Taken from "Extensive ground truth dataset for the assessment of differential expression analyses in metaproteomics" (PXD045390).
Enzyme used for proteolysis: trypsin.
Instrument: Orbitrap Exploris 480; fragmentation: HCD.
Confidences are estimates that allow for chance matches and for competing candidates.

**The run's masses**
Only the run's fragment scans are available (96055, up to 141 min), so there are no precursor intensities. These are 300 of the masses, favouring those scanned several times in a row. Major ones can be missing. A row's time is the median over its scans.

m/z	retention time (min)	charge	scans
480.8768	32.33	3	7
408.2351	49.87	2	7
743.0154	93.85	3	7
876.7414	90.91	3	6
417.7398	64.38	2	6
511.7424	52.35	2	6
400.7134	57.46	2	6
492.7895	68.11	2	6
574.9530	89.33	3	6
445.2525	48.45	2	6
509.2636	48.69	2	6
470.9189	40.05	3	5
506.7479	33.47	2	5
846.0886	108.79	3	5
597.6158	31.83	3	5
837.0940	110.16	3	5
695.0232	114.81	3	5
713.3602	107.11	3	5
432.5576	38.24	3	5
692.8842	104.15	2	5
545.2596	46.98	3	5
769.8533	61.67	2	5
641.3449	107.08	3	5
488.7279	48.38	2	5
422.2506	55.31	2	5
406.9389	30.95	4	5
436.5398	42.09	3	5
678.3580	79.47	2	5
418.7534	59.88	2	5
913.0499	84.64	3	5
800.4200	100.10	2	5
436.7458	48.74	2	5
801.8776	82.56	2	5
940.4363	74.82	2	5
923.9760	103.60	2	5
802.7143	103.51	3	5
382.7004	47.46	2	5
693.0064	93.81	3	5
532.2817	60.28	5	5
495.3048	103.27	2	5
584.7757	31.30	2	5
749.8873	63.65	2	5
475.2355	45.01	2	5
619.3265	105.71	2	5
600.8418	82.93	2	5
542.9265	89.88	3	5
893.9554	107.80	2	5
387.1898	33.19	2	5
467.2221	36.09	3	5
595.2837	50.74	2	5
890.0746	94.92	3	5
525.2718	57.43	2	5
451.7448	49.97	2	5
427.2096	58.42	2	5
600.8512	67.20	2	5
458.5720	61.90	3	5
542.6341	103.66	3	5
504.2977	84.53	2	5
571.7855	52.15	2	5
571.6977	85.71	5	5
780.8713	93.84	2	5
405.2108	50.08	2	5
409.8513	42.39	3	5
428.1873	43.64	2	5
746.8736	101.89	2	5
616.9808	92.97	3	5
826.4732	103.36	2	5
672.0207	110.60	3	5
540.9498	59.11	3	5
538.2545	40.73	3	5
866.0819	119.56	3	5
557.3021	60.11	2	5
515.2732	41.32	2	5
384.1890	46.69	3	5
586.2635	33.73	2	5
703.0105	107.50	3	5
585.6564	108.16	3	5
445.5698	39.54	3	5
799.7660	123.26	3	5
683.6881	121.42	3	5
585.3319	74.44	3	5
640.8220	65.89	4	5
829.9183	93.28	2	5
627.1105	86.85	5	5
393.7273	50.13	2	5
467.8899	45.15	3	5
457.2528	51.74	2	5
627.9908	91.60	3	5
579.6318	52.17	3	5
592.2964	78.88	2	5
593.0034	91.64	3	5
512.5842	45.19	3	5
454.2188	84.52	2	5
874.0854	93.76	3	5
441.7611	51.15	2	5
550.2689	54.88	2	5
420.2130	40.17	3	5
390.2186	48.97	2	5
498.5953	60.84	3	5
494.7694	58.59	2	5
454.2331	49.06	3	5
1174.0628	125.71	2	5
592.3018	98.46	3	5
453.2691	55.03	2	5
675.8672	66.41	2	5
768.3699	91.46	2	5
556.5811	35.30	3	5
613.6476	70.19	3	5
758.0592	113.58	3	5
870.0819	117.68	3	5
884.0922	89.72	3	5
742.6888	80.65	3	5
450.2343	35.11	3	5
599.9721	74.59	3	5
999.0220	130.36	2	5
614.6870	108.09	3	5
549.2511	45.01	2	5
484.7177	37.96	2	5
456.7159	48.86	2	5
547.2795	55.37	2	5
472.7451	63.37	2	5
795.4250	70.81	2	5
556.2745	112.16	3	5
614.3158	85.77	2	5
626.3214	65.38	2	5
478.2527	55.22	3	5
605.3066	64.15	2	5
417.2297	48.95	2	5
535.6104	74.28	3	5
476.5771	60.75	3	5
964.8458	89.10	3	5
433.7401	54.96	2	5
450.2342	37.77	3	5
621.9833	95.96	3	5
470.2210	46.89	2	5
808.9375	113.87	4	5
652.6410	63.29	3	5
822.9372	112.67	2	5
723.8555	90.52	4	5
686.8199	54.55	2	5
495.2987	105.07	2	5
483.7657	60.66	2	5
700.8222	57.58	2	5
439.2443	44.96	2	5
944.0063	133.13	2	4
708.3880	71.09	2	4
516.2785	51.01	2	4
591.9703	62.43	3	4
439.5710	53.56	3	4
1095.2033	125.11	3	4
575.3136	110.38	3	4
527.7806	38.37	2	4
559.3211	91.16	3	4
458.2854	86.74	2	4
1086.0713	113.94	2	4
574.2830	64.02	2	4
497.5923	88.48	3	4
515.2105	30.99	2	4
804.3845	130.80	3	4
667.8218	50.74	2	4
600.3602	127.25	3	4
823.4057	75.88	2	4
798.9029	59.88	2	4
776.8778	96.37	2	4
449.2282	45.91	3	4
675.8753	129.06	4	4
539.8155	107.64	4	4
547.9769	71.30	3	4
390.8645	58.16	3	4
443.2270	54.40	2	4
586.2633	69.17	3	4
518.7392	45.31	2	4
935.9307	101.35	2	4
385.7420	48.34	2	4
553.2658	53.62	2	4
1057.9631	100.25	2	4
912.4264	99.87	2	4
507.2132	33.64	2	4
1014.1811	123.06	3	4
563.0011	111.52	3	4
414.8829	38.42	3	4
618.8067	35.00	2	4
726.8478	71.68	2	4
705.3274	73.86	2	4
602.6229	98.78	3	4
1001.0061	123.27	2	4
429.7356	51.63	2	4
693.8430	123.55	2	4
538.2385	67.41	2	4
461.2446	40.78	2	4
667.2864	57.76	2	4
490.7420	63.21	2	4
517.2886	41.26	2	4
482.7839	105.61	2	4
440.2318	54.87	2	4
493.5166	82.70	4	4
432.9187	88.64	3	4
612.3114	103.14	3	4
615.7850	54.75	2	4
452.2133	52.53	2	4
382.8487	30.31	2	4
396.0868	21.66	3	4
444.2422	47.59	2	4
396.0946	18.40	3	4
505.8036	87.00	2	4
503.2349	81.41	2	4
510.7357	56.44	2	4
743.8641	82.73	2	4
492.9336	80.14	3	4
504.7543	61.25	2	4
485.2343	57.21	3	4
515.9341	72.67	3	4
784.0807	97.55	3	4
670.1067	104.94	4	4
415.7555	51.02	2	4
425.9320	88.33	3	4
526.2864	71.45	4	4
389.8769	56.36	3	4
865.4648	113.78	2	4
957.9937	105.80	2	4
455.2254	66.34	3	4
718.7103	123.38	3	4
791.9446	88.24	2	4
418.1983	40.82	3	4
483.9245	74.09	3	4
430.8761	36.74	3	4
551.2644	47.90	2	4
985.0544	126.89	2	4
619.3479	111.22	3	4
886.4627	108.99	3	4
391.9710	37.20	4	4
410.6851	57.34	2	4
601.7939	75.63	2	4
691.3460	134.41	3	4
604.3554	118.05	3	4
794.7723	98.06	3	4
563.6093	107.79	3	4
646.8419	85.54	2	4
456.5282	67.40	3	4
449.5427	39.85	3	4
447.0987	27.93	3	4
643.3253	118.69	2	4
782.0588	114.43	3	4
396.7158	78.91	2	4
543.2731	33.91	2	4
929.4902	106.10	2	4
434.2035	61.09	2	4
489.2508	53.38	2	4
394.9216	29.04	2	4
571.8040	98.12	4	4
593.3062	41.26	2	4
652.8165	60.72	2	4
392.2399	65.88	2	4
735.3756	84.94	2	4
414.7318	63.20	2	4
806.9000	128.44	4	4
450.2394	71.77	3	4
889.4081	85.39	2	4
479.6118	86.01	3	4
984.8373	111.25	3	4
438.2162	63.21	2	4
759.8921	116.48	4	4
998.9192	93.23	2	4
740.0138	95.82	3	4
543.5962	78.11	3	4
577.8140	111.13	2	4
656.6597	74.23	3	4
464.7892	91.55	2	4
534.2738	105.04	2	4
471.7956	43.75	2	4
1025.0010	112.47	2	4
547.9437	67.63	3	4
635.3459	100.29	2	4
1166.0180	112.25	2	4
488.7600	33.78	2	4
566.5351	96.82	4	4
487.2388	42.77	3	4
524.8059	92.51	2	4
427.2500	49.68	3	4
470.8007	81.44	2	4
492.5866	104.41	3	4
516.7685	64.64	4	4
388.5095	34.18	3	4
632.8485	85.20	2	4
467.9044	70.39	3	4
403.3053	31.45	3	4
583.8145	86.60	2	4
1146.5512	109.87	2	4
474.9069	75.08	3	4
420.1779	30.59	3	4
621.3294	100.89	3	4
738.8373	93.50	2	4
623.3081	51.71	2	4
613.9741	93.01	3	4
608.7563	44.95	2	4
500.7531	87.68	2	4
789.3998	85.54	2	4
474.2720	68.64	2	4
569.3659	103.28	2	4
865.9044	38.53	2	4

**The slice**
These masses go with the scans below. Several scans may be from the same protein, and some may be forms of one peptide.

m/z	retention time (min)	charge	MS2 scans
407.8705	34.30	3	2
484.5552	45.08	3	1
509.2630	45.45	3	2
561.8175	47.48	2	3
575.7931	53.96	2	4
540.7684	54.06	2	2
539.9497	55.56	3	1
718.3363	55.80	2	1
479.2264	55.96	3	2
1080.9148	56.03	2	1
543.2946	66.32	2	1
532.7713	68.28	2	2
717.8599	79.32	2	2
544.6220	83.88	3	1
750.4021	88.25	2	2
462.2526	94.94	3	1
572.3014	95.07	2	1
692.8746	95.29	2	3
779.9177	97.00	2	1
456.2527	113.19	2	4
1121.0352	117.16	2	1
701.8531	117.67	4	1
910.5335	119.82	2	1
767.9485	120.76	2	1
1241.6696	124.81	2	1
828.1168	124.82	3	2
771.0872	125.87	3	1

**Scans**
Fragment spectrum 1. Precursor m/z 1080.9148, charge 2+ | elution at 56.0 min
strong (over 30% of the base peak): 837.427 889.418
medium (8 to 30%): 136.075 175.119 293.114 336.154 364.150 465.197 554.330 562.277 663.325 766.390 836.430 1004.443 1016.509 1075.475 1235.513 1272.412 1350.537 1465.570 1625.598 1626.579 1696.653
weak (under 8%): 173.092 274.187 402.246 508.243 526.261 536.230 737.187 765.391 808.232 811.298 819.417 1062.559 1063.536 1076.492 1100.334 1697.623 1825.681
Call: TAYEAC(+57.02)DDC(+57.02)ADPETC(+57.02)QVR, probability 0.99
Protein: Rrf2 family protein (RL3790, Q1MCQ0, Rhizobium johnstonii)
What each peak is: 136.075 is immonium Y, 173.092 is b_2, 175.119 is y_1, 274.187 is y_2, 293.114 is internal-YE, 336.154 is b_3, 364.150 is internal-AYE, 402.246 is y_3, 465.197 is b_4, 508.243 is a_5, 536.230 is b_5, 562.277 is y_4, 663.325 is y_5, 811.298 is b_7, 889.418 is y_7, 1004.443 is y_8, 1075.475 is y_9, 1235.513 is y_10, 1272.412 is b_11, 1350.537 is y_11, 1465.570 is y_12, 1625.598 is y_13, 1696.653 is y_14, 1825.681 is y_15

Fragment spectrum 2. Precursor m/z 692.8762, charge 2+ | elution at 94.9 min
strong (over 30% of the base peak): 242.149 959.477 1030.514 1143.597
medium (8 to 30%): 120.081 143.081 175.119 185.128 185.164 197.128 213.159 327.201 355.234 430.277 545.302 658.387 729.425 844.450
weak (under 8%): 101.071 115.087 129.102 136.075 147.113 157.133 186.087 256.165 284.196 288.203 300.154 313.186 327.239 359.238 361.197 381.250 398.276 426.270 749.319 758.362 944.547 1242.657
Call: AAVLADDALDAAIR, probability 0.99
Protein: Xaa-Pro dipeptidase (RL3466, Q1MDM3, Rhizobium johnstonii)
What each peak is: 115.087 is a_2, 143.081 is b_2, 157.133 is internal-LA-CO, 175.119 is y_1, 185.128 is internal-LA, 185.164 is internal-VL-CO, 213.159 is internal-VL, 242.149 is b_3, 256.165 is internal-AAI, 284.196 is internal-AVL, 288.203 is y_2, 300.154 is internal-LAD, 327.239 is a_4, 355.234 is b_4, 359.238 is y_3, 398.276 is a_5, 426.270 is b_5, 430.277 is y_4, 545.302 is y_5, 658.387 is y_6, 729.425 is y_7, 844.450 is y_8, 959.477 is y_9, 1030.514 is y_10, 1143.597 is y_11, 1242.657 is y_12

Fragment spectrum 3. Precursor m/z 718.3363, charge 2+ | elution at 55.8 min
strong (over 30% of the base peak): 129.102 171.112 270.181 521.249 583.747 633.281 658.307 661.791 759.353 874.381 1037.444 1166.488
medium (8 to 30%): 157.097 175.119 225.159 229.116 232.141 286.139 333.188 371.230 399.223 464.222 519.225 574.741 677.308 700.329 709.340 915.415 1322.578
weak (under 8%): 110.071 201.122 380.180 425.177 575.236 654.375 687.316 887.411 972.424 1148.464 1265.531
Call: IGVEYDTHGMTGR, probability 0.99
Protein: Xaa-Pro dipeptidase (RL3466, Q1MDM3, Rhizobium johnstonii)
What each peak is: 110.071 is immonium H, 129.102 is internal-GV-CO, 157.097 is internal-GV, 171.112 is b_2, 175.119 is y_1, 201.122 is internal-VE-CO, 229.116 is internal-VE, 232.141 is y_2, 270.181 is b_3, 286.139 is internal-GVE, 333.188 is y_3, 371.230 is a_4, 380.180 is y_7++, 399.223 is b_4, 464.222 is y_4, 519.225 is y_9++, 521.249 is y_5, 574.741 is y_10-H2O++, 575.236 is y_10-NH3++, 583.747 is y_10++, 633.281 is y_11++, 658.307 is y_6, 661.791 is y_12++, 677.308 is b_6, 759.353 is y_7, 874.381 is y_8, 915.415 is b_8, 1037.444 is y_9, 1166.488 is y_10, 1322.578 is y_12

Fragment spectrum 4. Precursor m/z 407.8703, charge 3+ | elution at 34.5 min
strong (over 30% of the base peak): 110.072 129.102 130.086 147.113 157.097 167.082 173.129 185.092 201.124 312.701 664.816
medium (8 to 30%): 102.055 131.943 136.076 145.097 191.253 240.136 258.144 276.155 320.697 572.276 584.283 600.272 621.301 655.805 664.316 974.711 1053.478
Call: no peptide assigned

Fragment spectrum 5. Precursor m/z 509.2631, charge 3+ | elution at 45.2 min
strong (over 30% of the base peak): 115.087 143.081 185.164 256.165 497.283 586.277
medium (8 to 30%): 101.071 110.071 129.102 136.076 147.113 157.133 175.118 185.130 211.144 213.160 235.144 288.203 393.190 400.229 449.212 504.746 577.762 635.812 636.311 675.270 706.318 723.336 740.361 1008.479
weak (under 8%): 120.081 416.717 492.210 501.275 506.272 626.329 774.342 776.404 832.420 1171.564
Call: AAAALEAGAMATPPGAR, probability 0.70
Protein: Uncharacterized protein (CHLRE_03g178000v5, A0A2K3DXI9, Chlamydomonas reinhardtii), if the peptide is right
What each peak is: 115.087 is a_2, 143.081 is b_2, 175.118 is y_1, 256.165 is internal-AAL, 400.229 is y_4, 497.283 is y_5

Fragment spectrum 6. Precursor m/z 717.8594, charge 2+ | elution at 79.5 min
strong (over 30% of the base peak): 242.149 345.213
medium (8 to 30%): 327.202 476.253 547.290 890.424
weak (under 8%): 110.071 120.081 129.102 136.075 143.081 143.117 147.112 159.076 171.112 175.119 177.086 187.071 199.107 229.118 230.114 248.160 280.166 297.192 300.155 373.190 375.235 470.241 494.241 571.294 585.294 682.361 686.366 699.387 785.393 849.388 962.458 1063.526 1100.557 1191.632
Call: IDGAKEEFPISAAS, probability 0.90
Protein: Rrf2 family protein (RL3790, Q1MCQ0, Rhizobium johnstonii)
What each peak is: 120.081 is immonium F, 159.076 is y_2-H2O, 177.086 is y_2, 229.118 is b_2, 230.114 is y_3-H2O, 494.241 is b_9++, 585.294 is b_11-H2O++, 890.424 is b_8, 1100.557 is b_10

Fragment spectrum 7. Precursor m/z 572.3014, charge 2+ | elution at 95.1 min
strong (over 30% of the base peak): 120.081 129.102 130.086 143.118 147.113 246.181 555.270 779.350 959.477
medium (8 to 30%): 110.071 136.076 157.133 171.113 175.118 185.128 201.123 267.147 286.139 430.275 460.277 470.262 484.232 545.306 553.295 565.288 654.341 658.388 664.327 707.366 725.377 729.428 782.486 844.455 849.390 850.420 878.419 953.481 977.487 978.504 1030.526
Compared with scan 2, this peptide measures about 241.15 Da lighter. Shared peaks include that scan's y_1, y_4, y_5, y_6, y_7, y_8, y_9 and y_10.
Call: LADDALDAAIR, probability 0.99
Protein: Xaa-Pro dipeptidase (RL3466, Q1MDM3, Rhizobium johnstonii)
What each peak is: 157.133 is a_2, 175.118 is y_1, 185.128 is b_2, 430.275 is y_4, 545.306 is y_5, 658.388 is y_6, 729.428 is y_7, 844.455 is y_8, 959.477 is y_9, 1030.526 is y_10

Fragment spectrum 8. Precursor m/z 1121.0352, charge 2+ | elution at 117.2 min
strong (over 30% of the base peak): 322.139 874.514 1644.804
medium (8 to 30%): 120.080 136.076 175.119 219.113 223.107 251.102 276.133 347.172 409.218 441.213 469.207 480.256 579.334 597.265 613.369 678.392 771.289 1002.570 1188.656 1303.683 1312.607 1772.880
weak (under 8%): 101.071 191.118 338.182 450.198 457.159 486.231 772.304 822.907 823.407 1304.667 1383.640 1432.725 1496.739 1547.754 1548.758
Call: SYAFQPDEDWQPVVVAAYR, probability 0.99
Protein: Thiolase (pRL120369, Q1M491, Rhizobium johnstonii)
What each peak is: 101.071 is immonium Q, 120.080 is immonium F, 136.076 is immonium Y, 175.119 is y_1, 191.118 is internal-AF-CO, 219.113 is internal-AF, 223.107 is a_2, 251.102 is b_2, 276.133 is internal-FQ, 322.139 is b_3, 338.182 is y_2, 347.172 is internal-AFQ, 409.218 is y_3, 441.213 is a_4, 457.159 is internal-PDED, 469.207 is b_4, 480.256 is y_4, 597.265 is b_5, 678.392 is y_6, 771.289 is internal-PDEDWQ, 822.907 is y_14++, 823.407 is y_14++ isotope, 874.514 is y_8, 1002.570 is y_9, 1188.656 is y_10, 1303.683 is y_11, 1432.725 is y_12, 1547.754 is y_13, 1548.758 is y_13 isotope, 1644.804 is y_14, 1772.880 is y_15

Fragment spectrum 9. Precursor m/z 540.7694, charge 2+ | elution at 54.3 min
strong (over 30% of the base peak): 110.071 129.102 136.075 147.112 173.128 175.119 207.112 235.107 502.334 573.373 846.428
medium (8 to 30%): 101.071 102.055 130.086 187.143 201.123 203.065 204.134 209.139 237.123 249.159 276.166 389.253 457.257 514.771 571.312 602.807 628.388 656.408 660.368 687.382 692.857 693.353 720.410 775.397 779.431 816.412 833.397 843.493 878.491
Call: SDGTM(+15.99)ALITR, probability 0.50 or SDGTM(+15.99)ALLTR, probability 0.50
Protein: Xaa-Pro dipeptidase (RL3466, Q1MDM3, Rhizobium johnstonii)
What each peak is (best match): 175.119 is y_1, 203.065 is b_2, 276.166 is y_2, 389.253 is y_3, 502.334 is y_4, 573.373 is y_5, 656.408 is y_6-CH4SO, 720.410 is y_6, 878.491 is y_8

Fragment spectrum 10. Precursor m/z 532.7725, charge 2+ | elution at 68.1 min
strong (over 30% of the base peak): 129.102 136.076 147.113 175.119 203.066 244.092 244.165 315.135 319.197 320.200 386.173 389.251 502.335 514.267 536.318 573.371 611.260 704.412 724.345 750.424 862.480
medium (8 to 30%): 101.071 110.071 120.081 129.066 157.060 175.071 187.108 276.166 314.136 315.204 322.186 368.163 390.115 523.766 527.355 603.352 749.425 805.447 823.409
Call: SDGTMALITR, probability 0.50 or SDGTMALLTR, probability 0.50
Protein: Xaa-Pro dipeptidase (RL3466, Q1MDM3, Rhizobium johnstonii)
What each peak is (best match): 175.071 is a_2, 175.119 is y_1, 203.066 is b_2, 276.166 is y_2, 389.251 is y_3, 502.335 is y_4, 523.766 is precursor-H2O++, 573.371 is y_5, 704.412 is y_6, 862.480 is y_8
Probably mixed in: AGDVIEC(+57.02)FR, 2+, precursor 533.75. Ions: 129.066 is b_2, 244.092 is b_3, 322.186 is y_2, 611.260 is y_4, 724.345 is y_5, 823.409 is y_6

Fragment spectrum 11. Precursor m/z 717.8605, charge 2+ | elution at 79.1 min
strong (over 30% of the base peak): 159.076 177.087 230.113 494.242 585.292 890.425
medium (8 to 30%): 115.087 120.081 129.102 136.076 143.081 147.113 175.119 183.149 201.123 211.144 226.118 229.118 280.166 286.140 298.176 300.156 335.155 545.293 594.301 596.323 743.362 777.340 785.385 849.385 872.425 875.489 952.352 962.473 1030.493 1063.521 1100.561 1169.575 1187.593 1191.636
Same precursor as scan 6 and at about the same time. The peaks in common include that scan's b_2, b_8, b_9++, b_10 and y_2.
Call: IDGAKEEFPISAAS, probability 0.99
Protein: Rrf2 family protein (RL3790, Q1MCQ0, Rhizobium johnstonii)
What each peak is: 115.087 is internal-AA-CO, 120.081 is immonium F, 143.081 is internal-AA, 159.076 is y_2-H2O, 177.087 is y_2, 183.149 is internal-PI-CO, 201.123 is a_2, 211.144 is internal-PI, 229.118 is b_2, 230.113 is y_3-H2O, 280.166 is internal-PIS-H2O, 286.140 is b_3, 298.176 is internal-PIS, 335.155 is y_4, 494.242 is b_9++, 545.293 is y_6, 585.292 is b_11-H2O++, 594.301 is b_11++, 743.362 is b_7, 890.425 is b_8, 1100.561 is b_10, 1169.575 is b_11-H2O, 1187.593 is b_11

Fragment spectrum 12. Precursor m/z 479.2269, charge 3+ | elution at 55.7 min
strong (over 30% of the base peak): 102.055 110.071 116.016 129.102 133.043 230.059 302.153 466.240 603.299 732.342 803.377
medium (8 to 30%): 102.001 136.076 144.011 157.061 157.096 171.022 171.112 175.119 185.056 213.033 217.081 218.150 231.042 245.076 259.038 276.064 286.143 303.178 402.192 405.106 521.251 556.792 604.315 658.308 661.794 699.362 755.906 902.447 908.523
Same neutral mass as scan 3, in a different charge state and at about the same time. Recurring here: scan 3's b_2, y_1, y_5, y_6 and y_12++.
Call: IGVEYDTHGMTGR, probability 0.90
Protein: Xaa-Pro dipeptidase (RL3466, Q1MDM3, Rhizobium johnstonii)
What each peak is: 102.055 is immonium E, 110.071 is immonium H, 136.076 is immonium Y, 171.112 is b_2, 175.119 is y_1, 521.251 is y_5, 658.308 is y_6, 661.794 is y_12++
Probably mixed in: C(+57.02)DELERPLVAEHYQR, 4+, precursor 479.48. Ions: 276.064 is b_2, 303.178 is y_2, 405.106 is b_3, 466.240 is y_3, 603.299 is y_4, 732.342 is y_5, 803.377 is y_6, 902.447 is y_7

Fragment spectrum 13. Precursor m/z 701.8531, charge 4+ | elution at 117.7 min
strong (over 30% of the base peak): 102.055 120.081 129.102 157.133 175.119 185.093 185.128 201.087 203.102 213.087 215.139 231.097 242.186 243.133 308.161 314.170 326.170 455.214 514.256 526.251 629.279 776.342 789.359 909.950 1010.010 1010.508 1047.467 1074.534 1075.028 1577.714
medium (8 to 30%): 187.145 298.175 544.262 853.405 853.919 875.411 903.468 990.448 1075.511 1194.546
Call: ETIEAIETVLKPGQTFGDVFDMHAR, probability 0.99
Protein: Xaa-Pro dipeptidase (RL3466, Q1MDM3, Rhizobium johnstonii)
What each peak is: 102.055 is a_1, 120.081 is immonium F, 157.133 is internal-AI-CO, 175.119 is y_1, 185.128 is internal-AI, 187.145 is internal-TI-CO, 201.087 is internal-EA, 203.102 is a_2, 213.087 is b_2-H2O, 215.139 is internal-TI, 231.097 is b_2, 242.186 is internal-LK, 243.133 is internal-IE, 314.170 is internal-IEA, 326.170 is b_3-H2O, 455.214 is b_4-H2O, 514.256 is y_4, 526.251 is b_5-H2O, 544.262 is b_5, 629.279 is y_5, 776.342 is y_6, 789.359 is y_14++, 853.405 is y_15++, 875.411 is y_7, 909.950 is y_16++, 990.448 is y_8, 1010.010 is y_18++, 1010.508 is y_18++ isotope, 1047.467 is y_9, 1074.534 is y_19++, 1075.028 is y_19++ isotope, 1194.546 is y_10, 1577.714 is y_14

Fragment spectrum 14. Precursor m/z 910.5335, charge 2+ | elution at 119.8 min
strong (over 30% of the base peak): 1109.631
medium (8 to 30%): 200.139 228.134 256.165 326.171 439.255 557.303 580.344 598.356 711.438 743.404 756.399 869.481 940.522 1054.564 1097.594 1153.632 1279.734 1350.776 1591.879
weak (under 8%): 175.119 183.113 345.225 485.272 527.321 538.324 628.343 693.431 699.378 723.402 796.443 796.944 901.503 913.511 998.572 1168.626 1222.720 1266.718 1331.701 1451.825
Call: LAALTAGLPVAVPGVSIDR, probability 0.99
Protein: Thiolase (pRL120369, Q1M491, Rhizobium johnstonii)
What each peak is: 175.119 is y_1, 256.165 is b_3, 580.344 is b_7-H2O, 598.356 is b_7, 628.343 is y_6-H2O, 693.431 is b_8-H2O, 711.438 is b_8, 743.404 is y_7, 913.511 is y_9, 1109.631 is y_11, 1222.720 is y_12, 1279.734 is y_13, 1350.776 is y_14, 1451.825 is y_15
Probably mixed in: QVPLDLVNAIGAAPDIGR, 2+, precursor 910.01. Ions: 228.134 is b_2, 345.225 is y_3, 557.303 is y_5, 699.378 is y_7, 756.399 is y_8, 869.481 is y_9, 940.522 is y_10, 1054.564 is y_11, 1153.632 is y_12, 1266.718 is y_13, 1591.879 is y_16

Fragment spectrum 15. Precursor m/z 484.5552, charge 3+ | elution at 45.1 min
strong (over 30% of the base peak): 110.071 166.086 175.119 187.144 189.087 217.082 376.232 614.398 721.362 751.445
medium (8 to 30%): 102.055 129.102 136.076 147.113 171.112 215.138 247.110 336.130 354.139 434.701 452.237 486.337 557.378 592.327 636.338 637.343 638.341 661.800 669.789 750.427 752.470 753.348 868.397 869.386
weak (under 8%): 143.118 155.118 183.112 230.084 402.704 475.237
Against scan 12, the neutral mass is about 15.98 Da heavier. Recurring here: scan 12's b_2 and y_1. Moved by the same mass, divided by the ion's charge: that scan's y_12++ to 669.789.
Call: IGVEYDTHGM(+15.99)TGR, probability 0.90
Protein: Xaa-Pro dipeptidase (RL3466, Q1MDM3, Rhizobium johnstonii)
What each peak is: 102.055 is immonium E, 110.071 is immonium H, 136.076 is immonium Y, 143.118 is a_2, 171.112 is b_2, 175.119 is y_1, 669.789 is y_12++

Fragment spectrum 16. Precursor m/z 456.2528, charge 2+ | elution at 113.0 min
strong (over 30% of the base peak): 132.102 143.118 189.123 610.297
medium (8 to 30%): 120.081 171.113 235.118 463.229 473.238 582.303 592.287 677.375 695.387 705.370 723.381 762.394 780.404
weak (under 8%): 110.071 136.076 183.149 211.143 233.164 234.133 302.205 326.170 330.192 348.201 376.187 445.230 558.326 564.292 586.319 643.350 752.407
Call: HPLDFIGL, probability 0.99
Protein: Xaa-Pro dipeptidase (RL3466, Q1MDM3, Rhizobium johnstonii)
What each peak is: 110.071 is immonium H, 120.081 is immonium F, 132.102 is y_1, 171.113 is y_2-H2O, 183.149 is internal-PL-CO, 189.123 is y_2, 211.143 is internal-PL, 235.118 is b_2, 302.205 is y_3, 326.170 is internal-PLD, 330.192 is b_3-H2O, 348.201 is b_3, 376.187 is internal-LDF, 463.229 is b_4, 473.238 is internal-PLDF, 582.303 is a_5, 586.319 is internal-PLDFI, 592.287 is b_5-H2O, 610.297 is b_5, 695.387 is a_6, 705.370 is b_6-H2O, 723.381 is b_6, 752.407 is a_7, 762.394 is b_7-H2O, 780.404 is b_7

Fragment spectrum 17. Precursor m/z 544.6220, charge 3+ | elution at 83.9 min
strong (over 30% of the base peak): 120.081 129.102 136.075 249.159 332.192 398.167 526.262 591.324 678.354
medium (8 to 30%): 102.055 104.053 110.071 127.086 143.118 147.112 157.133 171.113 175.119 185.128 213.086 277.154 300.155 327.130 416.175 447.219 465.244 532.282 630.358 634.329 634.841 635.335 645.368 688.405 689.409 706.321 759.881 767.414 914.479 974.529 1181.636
Call: IYSSPGLFHNVLER, probability 0.99
Protein: Vicibactin siderophore periplasmic binding component (fhuD, Q1M7H9, Rhizobium johnstonii)
What each peak is: 102.055 is immonium E, 110.071 is immonium H, 120.081 is immonium F, 136.075 is immonium Y, 143.118 is internal-GL-CO, 171.113 is internal-GL, 175.119 is y_1, 249.159 is a_2, 277.154 is b_2, 591.324 is y_10++, 630.358 is y_5, 634.841 is y_11++, 678.354 is y_12++, 759.881 is y_13++, 767.414 is y_6, 914.479 is y_7, 1181.636 is y_10

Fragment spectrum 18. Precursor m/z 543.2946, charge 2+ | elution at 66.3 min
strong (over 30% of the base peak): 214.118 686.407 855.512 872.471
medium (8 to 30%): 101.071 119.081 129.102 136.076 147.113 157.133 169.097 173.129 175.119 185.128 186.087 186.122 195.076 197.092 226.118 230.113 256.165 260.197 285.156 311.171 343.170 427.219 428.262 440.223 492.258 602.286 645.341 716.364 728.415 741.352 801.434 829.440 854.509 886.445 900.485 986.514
Call: VNADPTLDLK, probability 0.99
Protein: Xaa-Pro dipeptidase (RL3466, Q1MDM3, Rhizobium johnstonii)
What each peak is: 129.102 is y_1-H2O, 147.113 is y_1, 186.122 is a_2, 197.092 is b_2-NH3, 214.118 is b_2, 260.197 is y_2, 285.156 is b_3, 427.219 is internal-DPTL, 686.407 is y_6, 801.434 is y_7, 872.471 is y_8, 986.514 is y_9

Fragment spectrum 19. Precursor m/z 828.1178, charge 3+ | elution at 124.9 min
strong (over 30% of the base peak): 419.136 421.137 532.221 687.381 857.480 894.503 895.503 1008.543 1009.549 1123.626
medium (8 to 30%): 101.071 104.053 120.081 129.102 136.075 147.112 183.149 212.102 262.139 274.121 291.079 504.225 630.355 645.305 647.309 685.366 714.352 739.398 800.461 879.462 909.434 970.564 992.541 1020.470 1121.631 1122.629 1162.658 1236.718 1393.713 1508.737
Call: GLAFIDSAAAGVDPNLLGIGPVASTR, probability 0.60
Protein: Thiolase (pRL120369, Q1M491, Rhizobium johnstonii), if the peptide is right
What each peak is: 120.081 is immonium F, 630.355 is y_6, 687.381 is y_7, 800.461 is y_8, 857.480 is y_9, 970.564 is y_10

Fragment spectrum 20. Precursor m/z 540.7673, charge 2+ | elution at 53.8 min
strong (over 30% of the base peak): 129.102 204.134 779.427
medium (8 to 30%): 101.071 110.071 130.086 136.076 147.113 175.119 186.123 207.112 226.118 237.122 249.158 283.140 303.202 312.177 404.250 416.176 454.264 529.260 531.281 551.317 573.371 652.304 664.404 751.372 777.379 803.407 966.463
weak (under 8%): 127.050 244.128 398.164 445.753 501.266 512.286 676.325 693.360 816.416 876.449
Call: SDGTM(+15.99)ALITR, probability 0.30 or SDGTM(+15.99)ALLTR, probability 0.30
Protein: Xaa-Pro dipeptidase (RL3466, Q1MDM3, Rhizobium johnstonii), if the peptide is right
What each peak is (best match): 175.119 is y_1, 573.371 is y_5
Probably mixed in: GDKDIFTVGK, 2+, precursor 540.29. Ions: 147.113 is y_1, 204.134 is y_2, 303.202 is y_3, 404.250 is y_4, 416.176 is b_4, 529.260 is b_5, 551.317 is y_5, 664.404 is y_6, 777.379 is b_7, 779.427 is y_7, 876.449 is b_8

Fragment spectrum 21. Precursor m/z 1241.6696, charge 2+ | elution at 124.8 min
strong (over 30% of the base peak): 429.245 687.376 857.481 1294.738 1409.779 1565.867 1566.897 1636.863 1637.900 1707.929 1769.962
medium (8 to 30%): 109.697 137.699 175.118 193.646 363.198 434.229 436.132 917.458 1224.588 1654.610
Call: GLAFIDSAAAGVDPNLLGIGPVASTR, probability 0.90
Protein: Thiolase (pRL120369, Q1M491, Rhizobium johnstonii)
What each peak is: 175.118 is y_1, 363.198 is y_3, 434.229 is y_4, 687.376 is y_7, 857.481 is y_9, 917.458 is b_10, 1294.738 is y_13, 1409.779 is y_14, 1565.867 is y_16, 1707.929 is y_18

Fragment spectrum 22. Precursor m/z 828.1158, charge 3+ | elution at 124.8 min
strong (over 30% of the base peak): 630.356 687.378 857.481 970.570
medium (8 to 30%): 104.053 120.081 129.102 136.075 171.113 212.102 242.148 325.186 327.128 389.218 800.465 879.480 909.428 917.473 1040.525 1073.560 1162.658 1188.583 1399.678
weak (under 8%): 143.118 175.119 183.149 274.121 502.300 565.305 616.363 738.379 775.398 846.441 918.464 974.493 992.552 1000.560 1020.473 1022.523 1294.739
The same neutral mass as scan 21, at another charge and at about the same time. The peaks in common include that scan's b_10, y_1, y_7, y_9 and y_13.
Call: GLAFIDSAAAGVDPNLLGIGPVASTR, probability 0.99
Protein: Thiolase (pRL120369, Q1M491, Rhizobium johnstonii)
What each peak is: 120.081 is immonium F, 143.118 is a_2, 171.113 is b_2, 175.119 is y_1, 212.102 is internal-PN, 242.148 is b_3, 325.186 is internal-PNL, 327.128 is internal-DPN, 389.218 is b_4, 502.300 is b_5, 630.356 is y_6, 687.378 is y_7, 775.398 is b_8, 800.465 is y_8, 846.441 is b_9, 857.481 is y_9, 917.473 is b_10, 970.570 is y_10, 974.493 is b_11, 1073.560 is b_12, 1188.583 is b_13, 1294.739 is y_13, 1399.678 is b_15

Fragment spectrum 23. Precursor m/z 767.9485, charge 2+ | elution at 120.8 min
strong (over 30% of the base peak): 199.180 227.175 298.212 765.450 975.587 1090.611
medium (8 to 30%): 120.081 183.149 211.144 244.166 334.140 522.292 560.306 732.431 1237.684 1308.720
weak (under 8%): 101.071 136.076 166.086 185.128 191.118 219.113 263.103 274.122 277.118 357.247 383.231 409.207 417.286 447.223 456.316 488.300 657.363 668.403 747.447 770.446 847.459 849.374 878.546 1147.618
Call: LIAFDPLPPDVLPK, probability 0.50 or LIAFDPIPPDVLPK, probability 0.50
Protein: Vicibactin siderophore periplasmic binding component (fhuD, Q1M7H9, Rhizobium johnstonii)
What each peak is (best match): 120.081 is immonium F, 183.149 is internal-PL-CO, 185.128 is internal-IA, 191.118 is internal-AF-CO, 199.180 is a_2, 211.144 is internal-PL, 219.113 is internal-AF, 227.175 is b_2, 244.166 is y_2, 263.103 is internal-FD, 298.212 is b_3, 334.140 is internal-AFD, 357.247 is y_3, 383.231 is y_7++, 409.207 is internal-PPDV, 447.223 is internal-IAFD, 456.316 is y_4, 488.300 is y_9++, 522.292 is internal-PPDVL, 560.306 is b_5, 657.363 is b_6, 668.403 is y_6, 747.447 is y_7-H2O, 765.450 is y_7, 770.446 is b_7, 878.546 is y_8, 975.587 is y_9, 1090.611 is y_10, 1237.684 is y_11, 1308.720 is y_12

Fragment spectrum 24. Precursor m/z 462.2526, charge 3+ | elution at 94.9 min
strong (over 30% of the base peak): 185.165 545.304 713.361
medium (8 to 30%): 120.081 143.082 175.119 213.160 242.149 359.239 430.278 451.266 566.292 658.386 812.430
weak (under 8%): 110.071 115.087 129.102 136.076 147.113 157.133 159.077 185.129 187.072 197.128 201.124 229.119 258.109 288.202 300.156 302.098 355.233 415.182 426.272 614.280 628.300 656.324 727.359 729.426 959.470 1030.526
Same neutral mass as scan 2, at another charge and at about the same time. Shared peaks include scan 2's y_2, y_3, y_4, y_5, y_6, y_7, y_9 and y_10.
Call: AAVLADDALDAAIR, probability 0.99
Protein: Xaa-Pro dipeptidase (RL3466, Q1MDM3, Rhizobium johnstonii)
What each peak is: 115.087 is a_2, 143.082 is b_2, 175.119 is y_1, 242.149 is b_3, 258.109 is internal-DAA, 288.202 is y_2, 300.156 is internal-LAD, 302.098 is internal-ADD, 355.233 is b_4, 359.239 is y_3, 415.182 is internal-LADD, 426.272 is b_5, 430.278 is y_4, 545.304 is y_5, 656.324 is b_7, 658.386 is y_6, 727.359 is b_8, 729.426 is y_7, 959.470 is y_9, 1030.526 is y_10

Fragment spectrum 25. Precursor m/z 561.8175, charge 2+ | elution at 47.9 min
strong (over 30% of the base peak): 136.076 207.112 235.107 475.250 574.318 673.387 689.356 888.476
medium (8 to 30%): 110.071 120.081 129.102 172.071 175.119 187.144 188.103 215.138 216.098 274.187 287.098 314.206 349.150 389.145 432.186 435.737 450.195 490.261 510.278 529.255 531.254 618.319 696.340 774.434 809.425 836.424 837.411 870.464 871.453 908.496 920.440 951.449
Call: TIVIGEPTHR, probability 0.99
Protein: Xaa-Pro dipeptidase (RL3466, Q1MDM3, Rhizobium johnstonii)
What each peak is: 110.071 is immonium H, 175.119 is y_1, 187.144 is a_2, 215.138 is b_2, 314.206 is b_3, 510.278 is y_4, 696.340 is y_6, 809.425 is y_7, 908.496 is y_8
Probably mixed in: GNDFAQTDVR, 2+, precursor 561.76. Ions: 172.071 is b_2, 274.187 is y_2, 287.098 is b_3, 490.261 is y_4, 618.319 is y_5, 689.356 is y_6, 836.424 is y_7, 951.449 is y_8

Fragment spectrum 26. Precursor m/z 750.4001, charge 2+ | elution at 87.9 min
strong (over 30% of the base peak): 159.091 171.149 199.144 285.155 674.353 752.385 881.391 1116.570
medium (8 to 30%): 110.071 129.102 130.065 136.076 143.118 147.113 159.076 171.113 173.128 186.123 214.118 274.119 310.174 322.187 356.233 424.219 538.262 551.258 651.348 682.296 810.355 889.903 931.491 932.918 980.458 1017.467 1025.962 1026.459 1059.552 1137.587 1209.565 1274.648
Call: AVNVGGAGSLPMADLK, probability 0.90
Protein: DUF1697 domain-containing protein (RL1359, Q1MJK4, Rhizobium johnstonii)
What each peak is: 129.102 is y_1-H2O, 143.118 is a_2, 147.113 is y_1, 171.113 is b_2, 214.118 is internal-VGG, 285.155 is b_3, 424.219 is b_5-NH3, 674.353 is y_6, 931.491 is y_9, 1059.552 is y_11, 1116.570 is y_12
Probably mixed in: ASGSVVVAHYAGATVAQMNDFR, 3+, precursor 751.04. Ions: 159.076 is b_2, 322.187 is y_2, 551.258 is y_4, 682.296 is y_5, 810.355 is y_6, 881.391 is y_7, 980.458 is y_8, 1209.565 is y_11

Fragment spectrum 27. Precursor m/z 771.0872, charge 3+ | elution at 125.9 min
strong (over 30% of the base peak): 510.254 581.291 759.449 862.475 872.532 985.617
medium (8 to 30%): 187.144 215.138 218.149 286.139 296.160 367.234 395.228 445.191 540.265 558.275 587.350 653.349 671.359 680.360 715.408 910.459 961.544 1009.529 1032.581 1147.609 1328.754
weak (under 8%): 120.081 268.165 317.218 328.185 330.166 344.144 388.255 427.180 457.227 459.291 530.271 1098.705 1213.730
Call: no confident match

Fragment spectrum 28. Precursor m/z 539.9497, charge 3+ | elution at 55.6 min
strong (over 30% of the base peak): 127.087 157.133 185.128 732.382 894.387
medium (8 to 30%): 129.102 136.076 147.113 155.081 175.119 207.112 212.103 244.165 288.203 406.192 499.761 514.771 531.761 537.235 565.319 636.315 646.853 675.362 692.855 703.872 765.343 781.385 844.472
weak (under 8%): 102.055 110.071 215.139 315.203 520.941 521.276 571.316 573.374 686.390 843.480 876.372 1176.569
Call: GPGGGYSLSRPATEIR, probability 0.99
Protein: Rrf2 family protein (RL3790, Q1MCQ0, Rhizobium johnstonii)
What each peak is: 102.055 is immonium E, 127.087 is a_2, 136.076 is immonium Y, 155.081 is b_2, 175.119 is y_1, 212.103 is b_3, 288.203 is y_2, 520.941 is y_15+++, 521.276 is y_15+++ isotope, 565.319 is y_10++, 571.316 is y_5-H2O, 646.853 is y_11++, 675.362 is y_12++, 703.872 is y_13++, 732.382 is y_14++
Probably mixed in: ALEEVMGSDK, 2+, precursor 539.76. Ions: 147.113 is y_1, 185.128 is b_2, 406.192 is y_4, 537.235 is y_5, 765.343 is y_7, 894.387 is y_8

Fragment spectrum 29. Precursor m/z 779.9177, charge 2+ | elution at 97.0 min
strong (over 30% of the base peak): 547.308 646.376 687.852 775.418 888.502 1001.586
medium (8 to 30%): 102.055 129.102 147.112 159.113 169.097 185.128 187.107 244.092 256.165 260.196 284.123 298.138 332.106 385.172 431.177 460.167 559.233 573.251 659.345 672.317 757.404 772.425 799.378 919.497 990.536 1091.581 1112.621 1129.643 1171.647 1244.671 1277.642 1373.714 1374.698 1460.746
Call: LAPGETAFINDIAAR, probability 0.99
Protein: Rrf2 family protein (RL3790, Q1MCQ0, Rhizobium johnstonii)
What each peak is: 102.055 is immonium E, 185.128 is b_2, 659.345 is y_6, 687.852 is y_13++, 772.425 is y_7, 919.497 is y_8, 990.536 is y_9, 1091.581 is y_10, 1277.642 is y_12, 1374.698 is y_13
Probably mixed in: VSEDQLLEVGTEIK, 2+, precursor 780.41. Ions: 147.112 is y_1, 187.107 is b_2, 260.196 is y_2, 431.177 is b_4, 547.308 is y_5, 559.233 is b_5, 646.376 is y_6, 672.317 is b_6, 775.418 is y_7, 888.502 is y_8, 1001.586 is y_9, 1129.643 is y_10, 1244.671 is y_11, 1373.714 is y_12, 1460.746 is y_13

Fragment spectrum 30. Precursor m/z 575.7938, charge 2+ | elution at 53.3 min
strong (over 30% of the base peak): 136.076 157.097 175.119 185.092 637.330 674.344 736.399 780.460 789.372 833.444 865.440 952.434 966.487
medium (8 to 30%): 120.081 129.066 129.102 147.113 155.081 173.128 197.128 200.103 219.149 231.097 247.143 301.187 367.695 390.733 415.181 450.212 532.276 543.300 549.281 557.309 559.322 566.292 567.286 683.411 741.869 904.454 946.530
Call: SPTEVAYVER, probability 0.99
Protein: Xaa-Pro dipeptidase (RL3466, Q1MDM3, Rhizobium johnstonii)
What each peak is: 136.076 is immonium Y, 157.097 is a_2, 175.119 is y_1, 185.092 is b_2, 231.097 is internal-TE, 415.181 is b_4, 532.276 is y_9++, 566.292 is y_4, 637.330 is y_5, 736.399 is y_6, 865.440 is y_7, 966.487 is y_8
Probably mixed in: AGAYDDELAAR, 2+, precursor 576.27. Ions: 129.066 is b_2, 200.103 is b_3, 559.322 is y_5, 674.344 is y_6, 789.372 is y_7, 952.434 is y_8

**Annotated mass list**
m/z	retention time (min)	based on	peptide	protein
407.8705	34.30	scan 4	unassigned	-
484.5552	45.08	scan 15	IGVEYDTHGM(+15.99)TGR	Xaa-Pro dipeptidase (Q1MDM3)
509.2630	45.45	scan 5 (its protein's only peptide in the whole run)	AAAALEAGAMATPPGAR (uncertain)	Uncharacterized protein (A0A2K3DXI9), if the peptide is right (rests on one peptide)
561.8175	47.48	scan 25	TIVIGEPTHR	Xaa-Pro dipeptidase (Q1MDM3)
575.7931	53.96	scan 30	SPTEVAYVER	Xaa-Pro dipeptidase (Q1MDM3)
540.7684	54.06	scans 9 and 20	SDGTM(+15.99)ALITR (I or L uncertain)	Xaa-Pro dipeptidase (Q1MDM3)
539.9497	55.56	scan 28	GPGGGYSLSRPATEIR	Rrf2 family protein (Q1MCQ0)
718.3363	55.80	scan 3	IGVEYDTHGMTGR	Xaa-Pro dipeptidase (Q1MDM3)
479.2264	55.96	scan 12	IGVEYDTHGMTGR	Xaa-Pro dipeptidase (Q1MDM3)
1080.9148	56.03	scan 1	TAYEAC(+57.02)DDC(+57.02)ADPETC(+57.02)QVR	Rrf2 family protein (Q1MCQ0)
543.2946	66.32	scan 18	VNADPTLDLK	Xaa-Pro dipeptidase (Q1MDM3)
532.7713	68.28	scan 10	SDGTMALITR (I or L uncertain)	Xaa-Pro dipeptidase (Q1MDM3)
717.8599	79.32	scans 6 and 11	IDGAKEEFPISAAS	Rrf2 family protein (Q1MCQ0)
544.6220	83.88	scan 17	IYSSPGLFHNVLER	fhuD
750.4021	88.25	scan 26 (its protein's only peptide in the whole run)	AVNVGGAGSLPMADLK	DUF1697 domain-containing protein (Q1MJK4) (rests on one peptide)
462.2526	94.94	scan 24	AAVLADDALDAAIR	Xaa-Pro dipeptidase (Q1MDM3)
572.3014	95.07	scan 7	LADDALDAAIR	Xaa-Pro dipeptidase (Q1MDM3)
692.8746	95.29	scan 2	AAVLADDALDAAIR	Xaa-Pro dipeptidase (Q1MDM3)
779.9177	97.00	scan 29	LAPGETAFINDIAAR	Rrf2 family protein (Q1MCQ0)
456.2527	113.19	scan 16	HPLDFIGL	Xaa-Pro dipeptidase (Q1MDM3)
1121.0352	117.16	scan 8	SYAFQPDEDWQPVVVAAYR	Thiolase (Q1M491)
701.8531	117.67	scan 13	ETIEAIETVLKPGQTFGDVFDMHAR	Xaa-Pro dipeptidase (Q1MDM3)
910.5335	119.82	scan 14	LAALTAGLPVAVPGVSIDR	Thiolase (Q1M491)
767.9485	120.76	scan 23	LIAFDPLPPDVLPK (I or L uncertain)	fhuD
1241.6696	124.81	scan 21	GLAFIDSAAAGVDPNLLGIGPVASTR	Thiolase (Q1M491)
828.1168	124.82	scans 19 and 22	GLAFIDSAAAGVDPNLLGIGPVASTR	Thiolase (Q1M491)
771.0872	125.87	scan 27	unassigned	-

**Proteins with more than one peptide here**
- Scans 1, 6, 11, 28 and 29: 4 peptides of Rrf2 family protein (RL3790, Q1MCQ0, Rhizobium johnstonii). These scans cover residues 19-33, 59-74, 95-112 and 141-154 of its 154 residues.
- Scans 2, 3, 7, 9, 10, 12, 13, 15, 16, 18, 24, 25 and 30: 9 peptides of Xaa-Pro dipeptidase (RL3466, Q1MDM3, Rhizobium johnstonii). These scans cover residues 58-67, 90-99, 112-124, 154-177, 252-261, 271-295 and 376-383 of its 383 residues. Scan 20 may belong here too.
- Scans 8, 14, 21 and 22: 3 peptides of Thiolase (pRL120369, Q1M491, Rhizobium johnstonii). These scans cover residues 2-20, 75-93 and 271-296 of its 401 residues. Scan 19 may belong here too.
- Scans 17 and 23: 2 peptides of Vicibactin siderophore periplasmic binding component (fhuD, Q1M7H9, Rhizobium johnstonii). These scans cover residues 184-197 and 231-244 of its 292 residues.